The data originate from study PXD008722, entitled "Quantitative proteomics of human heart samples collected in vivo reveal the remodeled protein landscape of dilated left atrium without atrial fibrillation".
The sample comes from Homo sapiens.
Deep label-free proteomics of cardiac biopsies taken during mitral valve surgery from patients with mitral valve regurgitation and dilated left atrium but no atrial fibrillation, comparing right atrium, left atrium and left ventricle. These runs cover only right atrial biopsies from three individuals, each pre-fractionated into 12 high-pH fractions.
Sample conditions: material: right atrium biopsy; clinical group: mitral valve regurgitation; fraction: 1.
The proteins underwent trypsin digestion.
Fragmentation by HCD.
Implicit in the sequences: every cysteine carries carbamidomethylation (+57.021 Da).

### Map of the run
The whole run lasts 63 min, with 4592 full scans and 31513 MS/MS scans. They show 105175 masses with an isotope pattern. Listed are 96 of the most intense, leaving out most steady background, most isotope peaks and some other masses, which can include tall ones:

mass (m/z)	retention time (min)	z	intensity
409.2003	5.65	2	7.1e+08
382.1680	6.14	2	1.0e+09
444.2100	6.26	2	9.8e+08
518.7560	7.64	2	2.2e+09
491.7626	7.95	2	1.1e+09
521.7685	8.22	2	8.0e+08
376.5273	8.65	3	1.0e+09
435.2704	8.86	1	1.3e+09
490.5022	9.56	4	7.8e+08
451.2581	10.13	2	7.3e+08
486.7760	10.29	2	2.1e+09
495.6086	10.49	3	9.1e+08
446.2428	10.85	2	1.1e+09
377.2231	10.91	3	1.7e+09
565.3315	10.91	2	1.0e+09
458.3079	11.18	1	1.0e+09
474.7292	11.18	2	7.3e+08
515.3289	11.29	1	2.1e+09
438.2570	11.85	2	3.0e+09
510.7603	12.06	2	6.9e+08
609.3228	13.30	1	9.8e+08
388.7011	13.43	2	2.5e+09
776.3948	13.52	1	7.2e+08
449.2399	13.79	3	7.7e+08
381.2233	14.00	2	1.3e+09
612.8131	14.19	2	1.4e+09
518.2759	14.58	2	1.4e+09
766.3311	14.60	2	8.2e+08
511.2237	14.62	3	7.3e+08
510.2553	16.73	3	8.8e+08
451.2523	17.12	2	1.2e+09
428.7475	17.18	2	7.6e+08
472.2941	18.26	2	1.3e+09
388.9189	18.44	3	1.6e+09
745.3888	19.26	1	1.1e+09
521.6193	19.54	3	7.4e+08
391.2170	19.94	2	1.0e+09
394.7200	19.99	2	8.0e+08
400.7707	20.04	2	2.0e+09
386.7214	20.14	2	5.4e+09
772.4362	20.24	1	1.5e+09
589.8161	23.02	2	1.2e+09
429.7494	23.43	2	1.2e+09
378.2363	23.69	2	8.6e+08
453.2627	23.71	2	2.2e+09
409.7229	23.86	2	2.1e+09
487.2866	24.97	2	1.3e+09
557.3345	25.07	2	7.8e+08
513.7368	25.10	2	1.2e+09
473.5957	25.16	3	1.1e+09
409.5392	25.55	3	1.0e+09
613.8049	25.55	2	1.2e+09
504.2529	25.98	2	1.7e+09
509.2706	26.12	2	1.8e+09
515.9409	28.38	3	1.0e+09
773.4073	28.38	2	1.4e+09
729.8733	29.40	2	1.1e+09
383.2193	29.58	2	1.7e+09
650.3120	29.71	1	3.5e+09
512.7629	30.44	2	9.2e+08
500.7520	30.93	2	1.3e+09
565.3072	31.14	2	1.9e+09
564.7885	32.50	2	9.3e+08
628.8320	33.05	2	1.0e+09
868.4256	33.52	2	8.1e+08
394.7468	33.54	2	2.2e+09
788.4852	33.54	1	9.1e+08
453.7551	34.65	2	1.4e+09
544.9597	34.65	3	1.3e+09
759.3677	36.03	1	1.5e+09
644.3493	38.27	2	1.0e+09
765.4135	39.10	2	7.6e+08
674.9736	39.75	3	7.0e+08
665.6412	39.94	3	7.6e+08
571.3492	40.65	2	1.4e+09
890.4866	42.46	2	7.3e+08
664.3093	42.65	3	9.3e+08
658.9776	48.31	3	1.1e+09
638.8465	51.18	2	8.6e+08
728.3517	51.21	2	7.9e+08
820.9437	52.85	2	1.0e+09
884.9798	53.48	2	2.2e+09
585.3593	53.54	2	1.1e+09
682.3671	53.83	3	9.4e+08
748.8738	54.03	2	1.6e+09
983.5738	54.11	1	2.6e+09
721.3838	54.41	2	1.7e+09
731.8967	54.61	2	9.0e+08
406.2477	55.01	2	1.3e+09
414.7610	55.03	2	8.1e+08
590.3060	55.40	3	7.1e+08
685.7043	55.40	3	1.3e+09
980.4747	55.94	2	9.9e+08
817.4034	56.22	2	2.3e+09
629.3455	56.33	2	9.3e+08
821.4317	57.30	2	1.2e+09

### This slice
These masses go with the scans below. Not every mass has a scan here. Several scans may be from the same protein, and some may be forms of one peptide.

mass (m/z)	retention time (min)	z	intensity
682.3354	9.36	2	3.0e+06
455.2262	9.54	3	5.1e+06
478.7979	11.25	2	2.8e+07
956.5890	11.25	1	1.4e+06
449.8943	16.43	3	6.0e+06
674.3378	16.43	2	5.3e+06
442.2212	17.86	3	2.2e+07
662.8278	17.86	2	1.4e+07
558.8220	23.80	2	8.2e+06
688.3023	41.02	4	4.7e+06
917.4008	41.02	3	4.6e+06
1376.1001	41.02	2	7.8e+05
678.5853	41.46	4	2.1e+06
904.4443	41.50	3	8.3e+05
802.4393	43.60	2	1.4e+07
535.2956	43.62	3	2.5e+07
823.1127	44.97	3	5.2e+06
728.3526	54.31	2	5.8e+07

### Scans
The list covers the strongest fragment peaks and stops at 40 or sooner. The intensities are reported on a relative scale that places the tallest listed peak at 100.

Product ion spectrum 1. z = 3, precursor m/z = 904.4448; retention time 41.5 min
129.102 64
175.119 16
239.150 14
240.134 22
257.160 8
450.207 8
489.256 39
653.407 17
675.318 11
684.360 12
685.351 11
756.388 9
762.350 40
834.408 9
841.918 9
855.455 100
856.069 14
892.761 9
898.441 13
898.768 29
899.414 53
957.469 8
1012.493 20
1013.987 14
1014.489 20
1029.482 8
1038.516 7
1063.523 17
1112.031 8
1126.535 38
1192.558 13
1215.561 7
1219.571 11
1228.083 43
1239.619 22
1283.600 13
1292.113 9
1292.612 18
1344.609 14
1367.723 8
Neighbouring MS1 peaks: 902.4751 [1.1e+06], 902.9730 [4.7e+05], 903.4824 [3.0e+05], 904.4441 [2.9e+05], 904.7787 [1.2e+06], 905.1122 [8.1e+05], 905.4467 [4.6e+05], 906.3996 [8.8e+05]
Fragment assignments: y1 = 175.12, b2-H2O = 239.15, b2-NH3 = 240.13, b2 = 257.16, y7²⁺ = 450.21, y3 = 489.26, y5 = 675.32, y11²⁺ = 684.36, b6 = 685.35, y6 = 762.35, y13²⁺ = 841.92, prec-H2O³⁺ = 898.44, prec-NH3³⁺ = 898.77, y7 = 899.41, y8 = 1012.49, y16²⁺ = 1013.99, y16²⁺ M+1 = 1014.49, b9 = 1029.48, y17²⁺ = 1063.52, b19²⁺ = 1112.03, y9 = 1126.54, y19²⁺ = 1192.56, b10 = 1215.56, y20-NH3²⁺ = 1219.57, y20²⁺ = 1228.08, y10 = 1239.62, y21-NH3²⁺ = 1283.60, y21²⁺ = 1292.11, y21²⁺ M+1 = 1292.61, b11 = 1344.61, y11 = 1367.72
Proposed peptide: KQAEEVNTEWEKLNLHSADWQR
Confidence: confident, 99%
Other contenders: none
From: Dystrophin (DMD, P11532)

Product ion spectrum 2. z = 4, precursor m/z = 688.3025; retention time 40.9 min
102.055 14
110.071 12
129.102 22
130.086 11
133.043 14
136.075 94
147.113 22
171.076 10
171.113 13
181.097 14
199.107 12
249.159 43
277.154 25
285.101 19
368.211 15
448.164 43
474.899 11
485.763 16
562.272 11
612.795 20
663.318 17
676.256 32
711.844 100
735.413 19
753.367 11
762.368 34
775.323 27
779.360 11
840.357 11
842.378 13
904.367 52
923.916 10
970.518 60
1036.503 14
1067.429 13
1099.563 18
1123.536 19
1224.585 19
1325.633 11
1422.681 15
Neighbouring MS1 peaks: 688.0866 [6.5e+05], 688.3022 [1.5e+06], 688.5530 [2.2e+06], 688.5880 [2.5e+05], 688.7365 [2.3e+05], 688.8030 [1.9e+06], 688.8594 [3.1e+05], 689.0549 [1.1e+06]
Fragment assignments: imm E = 102.06, imm H = 110.07, y1-H2O = 129.10, y1-NH3 = 130.09, imm C(cam) = 133.04, imm Y = 136.08, y1 = 147.11, int. TP-CO = 171.11, int. TP-H2O = 181.10, int. TP = 199.11, b2 = 285.10, y6²⁺ = 368.21, b3 = 448.16, y13³⁺ = 474.90, y10²⁺ = 562.27, y11²⁺ = 612.80, y12²⁺ = 663.32, b5 = 676.26, y13²⁺ = 711.84, y6 = 735.41, y14-H2O²⁺ = 753.37, y14²⁺ = 762.37, b6 = 775.32, y15²⁺ = 842.38, b7 = 904.37, y16²⁺ = 923.92, y9 = 1036.50, b8 = 1067.43, y10 = 1123.54, y11 = 1224.59, y12 = 1325.63, y13 = 1422.68
Proposed peptide: M[+15.9949]HYPMVEYCTPTTSGEDVRDFAK
Confidence: confident, 99%
Other contenders: none
From: Dystrophin (DMD, P11532)

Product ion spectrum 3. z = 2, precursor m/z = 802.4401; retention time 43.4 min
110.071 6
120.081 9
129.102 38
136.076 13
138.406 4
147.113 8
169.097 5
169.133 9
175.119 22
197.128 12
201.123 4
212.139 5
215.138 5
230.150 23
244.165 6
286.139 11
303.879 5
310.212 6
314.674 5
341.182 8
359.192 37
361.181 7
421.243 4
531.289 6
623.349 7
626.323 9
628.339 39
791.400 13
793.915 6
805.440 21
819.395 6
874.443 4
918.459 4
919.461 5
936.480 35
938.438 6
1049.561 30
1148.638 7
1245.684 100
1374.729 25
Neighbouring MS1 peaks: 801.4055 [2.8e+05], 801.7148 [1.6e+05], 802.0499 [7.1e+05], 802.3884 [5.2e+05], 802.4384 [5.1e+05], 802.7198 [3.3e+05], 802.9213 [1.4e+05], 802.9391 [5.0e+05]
Fragment assignments: int. PV-CO = 169.13, y1 = 175.12, int. PV = 197.13, int. TV = 201.12, b2-H2O = 212.14, int. TL = 215.14, b2 = 230.15, int. PVI = 310.21, b3-H2O = 341.18, b3 = 359.19, y11²⁺ = 623.35, y7 = 805.44, y8-NH3 = 919.46, y8 = 936.48, y9 = 1049.56, y10 = 1148.64, y11 = 1245.68, y12 = 1374.73
Proposed peptide: TKEPVIMSTLETVR
Confidence: confident, 99%
Other contenders: none
From: Dystrophin (DMD, P11532)

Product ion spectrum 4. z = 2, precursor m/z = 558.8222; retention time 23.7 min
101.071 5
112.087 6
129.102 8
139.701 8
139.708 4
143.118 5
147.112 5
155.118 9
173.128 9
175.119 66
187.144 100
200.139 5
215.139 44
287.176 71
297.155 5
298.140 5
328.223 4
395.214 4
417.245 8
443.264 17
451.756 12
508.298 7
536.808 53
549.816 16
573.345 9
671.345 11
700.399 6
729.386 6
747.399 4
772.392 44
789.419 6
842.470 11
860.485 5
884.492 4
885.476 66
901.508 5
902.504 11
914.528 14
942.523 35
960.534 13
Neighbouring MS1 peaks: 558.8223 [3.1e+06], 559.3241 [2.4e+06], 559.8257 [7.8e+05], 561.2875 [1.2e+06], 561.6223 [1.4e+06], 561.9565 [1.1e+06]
Fragment assignments: imm R-NH3 = 112.09, y1 = 175.12, a2 = 187.14, b2 = 215.14, y4²⁺ = 287.18, b3 = 328.22, y6²⁺ = 395.21, y3 = 417.25, y7²⁺ = 451.76, y8²⁺ = 508.30, prec-H2O²⁺ = 549.82, y4 = 573.35, y5-NH3 = 671.35, b6 = 700.40, y6-NH3 = 772.39, y6 = 789.42, y7-H2O = 884.49, y7-NH3 = 885.48, y7 = 902.50, a8 = 914.53, b8 = 942.52
Proposed peptide: TIITDRIER
Confidence: confident, 99%
Other contenders: none
From: Dystrophin (DMD, P11532)

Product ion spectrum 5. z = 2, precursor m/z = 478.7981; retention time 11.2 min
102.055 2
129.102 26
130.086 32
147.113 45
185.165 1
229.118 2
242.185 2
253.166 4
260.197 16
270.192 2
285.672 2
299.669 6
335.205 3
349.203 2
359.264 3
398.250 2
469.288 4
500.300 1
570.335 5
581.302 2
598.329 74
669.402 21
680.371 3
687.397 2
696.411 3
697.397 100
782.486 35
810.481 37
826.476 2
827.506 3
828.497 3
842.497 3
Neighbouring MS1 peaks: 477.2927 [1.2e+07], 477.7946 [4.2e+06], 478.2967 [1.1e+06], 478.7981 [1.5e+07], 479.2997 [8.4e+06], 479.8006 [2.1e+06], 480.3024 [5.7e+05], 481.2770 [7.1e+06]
Fragment assignments: imm E = 102.06, y1-H2O = 129.10, y1-NH3 = 130.09, y1 = 147.11, int. EV = 229.12, y2-H2O = 242.19, b2-NH3 = 253.17, y2 = 260.20, b2 = 270.19, b5²⁺ = 299.67, b6²⁺ = 349.20, y3 = 359.26, b3 = 398.25, b4 = 469.29, a5 = 570.34, b5-NH3 = 581.30, b5 = 598.33, a6 = 669.40, b6-NH3 = 680.37, y6 = 687.40, b6 = 697.40, a7 = 782.49, b7 = 810.48, y7-NH3 = 826.48
Proposed peptide: LRQAEVIK
Confidence: fairly confident, 95%
Other contenders: none
From: Dystrophin (DMD, P11532) (or a close relative)

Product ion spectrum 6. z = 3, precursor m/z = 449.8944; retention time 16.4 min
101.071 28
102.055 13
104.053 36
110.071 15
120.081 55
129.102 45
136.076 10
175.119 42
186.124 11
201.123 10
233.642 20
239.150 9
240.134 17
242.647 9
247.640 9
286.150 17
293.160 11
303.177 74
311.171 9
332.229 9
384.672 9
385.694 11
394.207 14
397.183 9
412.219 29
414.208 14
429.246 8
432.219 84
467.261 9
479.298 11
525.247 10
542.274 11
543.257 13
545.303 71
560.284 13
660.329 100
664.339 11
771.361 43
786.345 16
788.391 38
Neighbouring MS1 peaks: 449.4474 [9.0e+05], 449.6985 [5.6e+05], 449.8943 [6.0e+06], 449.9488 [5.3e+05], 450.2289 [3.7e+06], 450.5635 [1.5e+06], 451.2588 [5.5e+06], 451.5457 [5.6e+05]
Fragment assignments: a1 = 101.07, imm E = 102.06, imm M = 104.05, b2-H2O²⁺ = 120.08, y1 = 175.12, b2-H2O = 239.15, b2-NH3 = 240.13, y2-NH3 = 286.15, y2 = 303.18, b3-NH3 = 311.17, y6-H2O²⁺ = 385.69, b4-NH3 = 412.22, y3-H2O = 414.21, b4 = 429.25, y3 = 432.22, b5-H2O = 542.27, b5-NH3 = 543.26, y4 = 545.30, b5 = 560.28, y5 = 660.33, y6-NH3 = 771.36, b7-NH3 = 786.35, y6 = 788.39
Proposed peptide: QKATMQDLEQR
Confidence: confident, 99%
Other contenders: none
From: Dystrophin (DMD, P11532)

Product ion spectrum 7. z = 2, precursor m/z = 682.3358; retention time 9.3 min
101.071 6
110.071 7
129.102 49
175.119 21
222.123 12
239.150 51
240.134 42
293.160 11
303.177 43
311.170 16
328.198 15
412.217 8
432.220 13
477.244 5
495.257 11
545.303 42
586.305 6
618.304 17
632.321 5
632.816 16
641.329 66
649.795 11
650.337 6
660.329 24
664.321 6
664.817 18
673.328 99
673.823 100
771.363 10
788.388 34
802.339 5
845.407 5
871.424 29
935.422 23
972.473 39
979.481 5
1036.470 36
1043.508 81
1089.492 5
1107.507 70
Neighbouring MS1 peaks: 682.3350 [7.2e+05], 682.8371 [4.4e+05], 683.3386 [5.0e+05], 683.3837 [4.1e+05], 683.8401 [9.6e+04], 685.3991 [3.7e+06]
Relative to scan 6, this peptide measures about 16.00 Da heavier. The peaks in common include scan 6's y1, y2, y3, y4, y5 and y6.
Fragment assignments: a1 = 101.07, y1 = 175.12, b2-H2O = 239.15, b2-NH3 = 240.13, y2 = 303.18, b3-NH3 = 311.17, b3 = 328.20, b4-NH3 = 412.22, y3 = 432.22, y4 = 545.30, y10-CH4SO²⁺ = 586.31, y10²⁺ = 618.30, prec-CH4SO²⁺ = 650.34, y5 = 660.33, prec-H2O²⁺ = 673.33, prec-NH3²⁺ = 673.82, y6-NH3 = 771.36, y6 = 788.39, b7-NH3 = 802.34, y7-CH4SO = 871.42, y7 = 935.42, y8-CH4SO = 972.47, y8 = 1036.47, y9-CH4SO = 1043.51, y9-H2O = 1089.49, y9 = 1107.51
Proposed peptide: QKATM[+15.9949]QDLEQR
Confidence: confident, 99%
Other contenders: none
From: Dystrophin (DMD, P11532)

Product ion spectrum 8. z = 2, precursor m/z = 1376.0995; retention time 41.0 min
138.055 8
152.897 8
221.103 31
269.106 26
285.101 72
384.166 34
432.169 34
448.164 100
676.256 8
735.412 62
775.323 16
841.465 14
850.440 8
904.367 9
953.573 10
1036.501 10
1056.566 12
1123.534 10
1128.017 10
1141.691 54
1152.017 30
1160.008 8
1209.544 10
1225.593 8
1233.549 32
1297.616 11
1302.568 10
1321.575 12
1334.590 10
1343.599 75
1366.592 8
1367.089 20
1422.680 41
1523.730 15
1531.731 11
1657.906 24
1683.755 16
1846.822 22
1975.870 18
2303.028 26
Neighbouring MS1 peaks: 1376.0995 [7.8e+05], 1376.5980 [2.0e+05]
Fragment assignments: b2-CH4SO = 221.10, b2 = 285.10, b3-CH4SO = 384.17, b3 = 448.16, b5 = 676.26, y6 = 735.41, b6 = 775.32, y7 = 850.44, b7 = 904.37, y9 = 1036.50, y10 = 1123.53, y20²⁺ = 1152.02, y21²⁺ = 1233.55, prec-CH4SO²⁺ = 1343.60, prec-H2O²⁺ = 1366.59, prec-NH3²⁺ = 1367.09, y13 = 1422.68, y14 = 1523.73, y15 = 1683.76, y16 = 1846.82, y17 = 1975.87, y20 = 2303.03
Proposed peptide: M[+15.9949]HYPMVEYCTPTTSGEDVRDFAK selected as M+1
Confidence: fairly confident, 95%
Other contenders: none
From: Dystrophin (DMD, P11532)

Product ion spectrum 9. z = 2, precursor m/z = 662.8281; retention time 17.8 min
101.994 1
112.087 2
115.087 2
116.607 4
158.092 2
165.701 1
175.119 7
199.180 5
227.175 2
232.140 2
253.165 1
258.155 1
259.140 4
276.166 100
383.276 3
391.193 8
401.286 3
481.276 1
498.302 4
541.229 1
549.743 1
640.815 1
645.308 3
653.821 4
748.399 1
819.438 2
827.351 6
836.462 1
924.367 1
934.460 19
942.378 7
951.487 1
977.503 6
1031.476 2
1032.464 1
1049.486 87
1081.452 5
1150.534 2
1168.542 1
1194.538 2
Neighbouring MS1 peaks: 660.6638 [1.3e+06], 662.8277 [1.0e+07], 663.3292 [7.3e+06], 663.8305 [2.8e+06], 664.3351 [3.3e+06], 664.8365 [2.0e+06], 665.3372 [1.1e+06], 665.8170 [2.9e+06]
Fragment assignments: imm R-NH3 = 112.09, y1-NH3 = 158.09, y1 = 175.12, a2 = 199.18, b2 = 227.18, y2-H2O = 258.16, y2-NH3 = 259.14, y2 = 276.17, b3 = 383.28, y3 = 391.19, b4-NH3 = 481.28, b4 = 498.30, y9-NH3²⁺ = 541.23, y9²⁺ = 549.74, prec-H2O²⁺ = 653.82, b6 = 748.40, b7 = 819.44, y7 = 827.35, y8-H2O = 924.37, b8 = 934.46, y8 = 942.38, b9-H2O = 1031.48, b9-NH3 = 1032.46, b9 = 1049.49, y9-NH3 = 1081.45, b10 = 1150.53, y10-NH3 = 1194.54
Proposed peptide: LLRDYSADDTR
Confidence: confident, 99%
Other contenders: none
From: Dystrophin (DMD, P11532)

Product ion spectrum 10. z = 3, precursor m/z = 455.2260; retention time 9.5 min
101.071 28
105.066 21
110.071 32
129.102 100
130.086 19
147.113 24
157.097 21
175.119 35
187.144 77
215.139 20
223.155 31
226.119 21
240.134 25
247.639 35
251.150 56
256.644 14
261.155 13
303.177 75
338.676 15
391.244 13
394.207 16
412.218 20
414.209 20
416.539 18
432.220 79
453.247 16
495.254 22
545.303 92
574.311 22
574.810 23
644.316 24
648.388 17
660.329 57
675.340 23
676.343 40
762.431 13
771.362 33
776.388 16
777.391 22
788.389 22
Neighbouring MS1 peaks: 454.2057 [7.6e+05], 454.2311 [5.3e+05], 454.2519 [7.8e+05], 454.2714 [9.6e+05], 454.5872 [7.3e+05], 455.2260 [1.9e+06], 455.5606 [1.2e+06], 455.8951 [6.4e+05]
The same neutral mass as scan 7, at another charge and at about the same time. The peaks in common include that scan's y1, y2, y3, y4, y5 and y6.
Fragment assignments: a1 = 101.07, y1 = 175.12, b2-NH3 = 240.13, y2 = 303.18, b4-NH3 = 412.22, y3-H2O = 414.21, y3 = 432.22, y4 = 545.30, y5 = 660.33, y6-NH3 = 771.36, y6 = 788.39
Proposed peptide: QKATM[+15.9949]QDLEQR
Confidence: confident, 99%
Other contenders: none
From: Dystrophin (DMD, P11532)

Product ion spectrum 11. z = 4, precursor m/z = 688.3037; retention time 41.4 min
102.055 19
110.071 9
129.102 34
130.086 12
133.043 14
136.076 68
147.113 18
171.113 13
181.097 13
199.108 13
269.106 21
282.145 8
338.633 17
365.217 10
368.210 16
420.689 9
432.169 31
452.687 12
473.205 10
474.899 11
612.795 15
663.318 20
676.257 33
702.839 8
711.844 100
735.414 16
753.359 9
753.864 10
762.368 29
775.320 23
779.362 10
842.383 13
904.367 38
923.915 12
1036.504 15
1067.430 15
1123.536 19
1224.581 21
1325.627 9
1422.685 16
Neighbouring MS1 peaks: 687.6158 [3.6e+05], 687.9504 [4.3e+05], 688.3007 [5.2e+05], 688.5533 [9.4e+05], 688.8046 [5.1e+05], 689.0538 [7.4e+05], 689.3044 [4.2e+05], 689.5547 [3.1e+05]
Same precursor as scan 2. A modification may sit on another residue here, which would move the fragments between the two sites. The peaks in common include that scan's y12, y12²⁺, y13, y13²⁺, y13³⁺, y14²⁺, y15²⁺ and y16²⁺.
Fragment assignments: imm E = 102.06, imm H = 110.07, y1-H2O = 129.10, y1-NH3 = 130.09, imm C(cam) = 133.04, imm Y = 136.08, y1 = 147.11, int. TP-CO = 171.11, int. TP-H2O = 181.10, int. TP = 199.11, b2 = 269.11, b5²⁺ = 338.63, y3 = 365.22, y6²⁺ = 368.21, b3 = 432.17, b7²⁺ = 452.69, int. PM[+15.9949]VE = 473.21, y13³⁺ = 474.90, y11²⁺ = 612.80, y12²⁺ = 663.32, b5 = 676.26, y13-H2O²⁺ = 702.84, y13²⁺ = 711.84, y6 = 735.41, y14-H2O²⁺ = 753.36, y14-H2O²⁺ M+1 = 753.86, y14²⁺ = 762.37, b6 = 775.32, y15²⁺ = 842.38, b7 = 904.37, y16²⁺ = 923.92, y9 = 1036.50, b8 = 1067.43, y10 = 1123.54, y11 = 1224.58, y12 = 1325.63, y13 = 1422.69
Proposed peptide: MHYPM[+15.9949]VEYCTPTTSGEDVRDFAK
Confidence: confident, 99%
Other contenders: none
From: Dystrophin (DMD, P11532)

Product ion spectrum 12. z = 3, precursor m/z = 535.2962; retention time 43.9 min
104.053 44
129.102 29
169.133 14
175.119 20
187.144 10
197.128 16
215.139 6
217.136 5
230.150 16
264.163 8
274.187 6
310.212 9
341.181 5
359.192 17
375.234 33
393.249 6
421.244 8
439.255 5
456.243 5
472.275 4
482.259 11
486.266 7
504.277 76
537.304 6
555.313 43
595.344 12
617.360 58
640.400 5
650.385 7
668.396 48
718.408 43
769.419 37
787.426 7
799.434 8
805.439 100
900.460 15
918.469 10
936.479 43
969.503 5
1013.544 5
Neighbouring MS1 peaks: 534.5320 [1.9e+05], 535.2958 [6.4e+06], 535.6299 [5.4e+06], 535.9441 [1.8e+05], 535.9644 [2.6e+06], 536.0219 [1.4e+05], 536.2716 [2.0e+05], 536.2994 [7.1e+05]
Same neutral mass as scan 3, at another charge and at about the same time. Shared peaks include that scan's b2, b3, y1, y7 and y8.
Fragment assignments: imm M = 104.05, int. PV-CO = 169.13, y1 = 175.12, int. TL-CO = 187.14, int. PV = 197.13, int. TL = 215.14, b2 = 230.15, y2 = 274.19, int. PVI = 310.21, b3-H2O = 341.18, b3 = 359.19, y3 = 375.23, int. EPVI = 439.26, b4 = 456.24, y4-H2O = 486.27, y4 = 504.28, b5-H2O = 537.30, b5 = 555.31, y5 = 617.36, a6 = 640.40, b6-H2O = 650.39, b6 = 668.40, y6 = 718.41, y7-H2O = 787.43, b7 = 799.43, y7 = 805.44, y8-H2O = 918.47, y8 = 936.48, b9-H2O = 969.50
Proposed peptide: TKEPVIMSTLETVR
Confidence: confident, 99%
Other contenders: none
From: Dystrophin (DMD, P11532)

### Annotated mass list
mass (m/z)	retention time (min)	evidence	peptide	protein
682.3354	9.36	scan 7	QKATM[+15.9949]QDLEQR	DMD
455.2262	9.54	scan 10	QKATM[+15.9949]QDLEQR	DMD
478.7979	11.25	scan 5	LRQAEVIK	DMD (or a close relative)
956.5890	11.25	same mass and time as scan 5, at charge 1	LRQAEVIK	DMD (or a close relative)
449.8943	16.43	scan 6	QKATMQDLEQR	DMD
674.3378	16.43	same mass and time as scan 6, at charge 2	QKATMQDLEQR	DMD
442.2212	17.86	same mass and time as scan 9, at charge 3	LLRDYSADDTR	DMD
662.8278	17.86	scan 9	LLRDYSADDTR	DMD
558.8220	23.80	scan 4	TIITDRIER	DMD
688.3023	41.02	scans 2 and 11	M[+15.9949]HYPMVEYCTPTTSGEDVRDFAK	DMD
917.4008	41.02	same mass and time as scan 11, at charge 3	MHYPM[+15.9949]VEYCTPTTSGEDVRDFAK	DMD
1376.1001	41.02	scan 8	M[+15.9949]HYPMVEYCTPTTSGEDVRDFAK selected as M+1	DMD
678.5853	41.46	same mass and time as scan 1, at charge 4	KQAEEVNTEWEKLNLHSADWQR	DMD
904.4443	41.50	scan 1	KQAEEVNTEWEKLNLHSADWQR	DMD
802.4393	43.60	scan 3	TKEPVIMSTLETVR	DMD
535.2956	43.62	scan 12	TKEPVIMSTLETVR	DMD
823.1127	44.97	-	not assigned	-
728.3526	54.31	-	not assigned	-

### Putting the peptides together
- Scans 1, 2, 3, 4, 5, 6, 7, 8, 9, 10, 11 and 12: 7 peptides of Dystrophin (DMD, P11532). These scans cover residues 2513-2523, 2548-2556, 2647-2657, 2857-2870, 2906-2927, 2950-2957 and 3352-3374 of its 3685 residues. 1 of the peptides could also come from a close relative.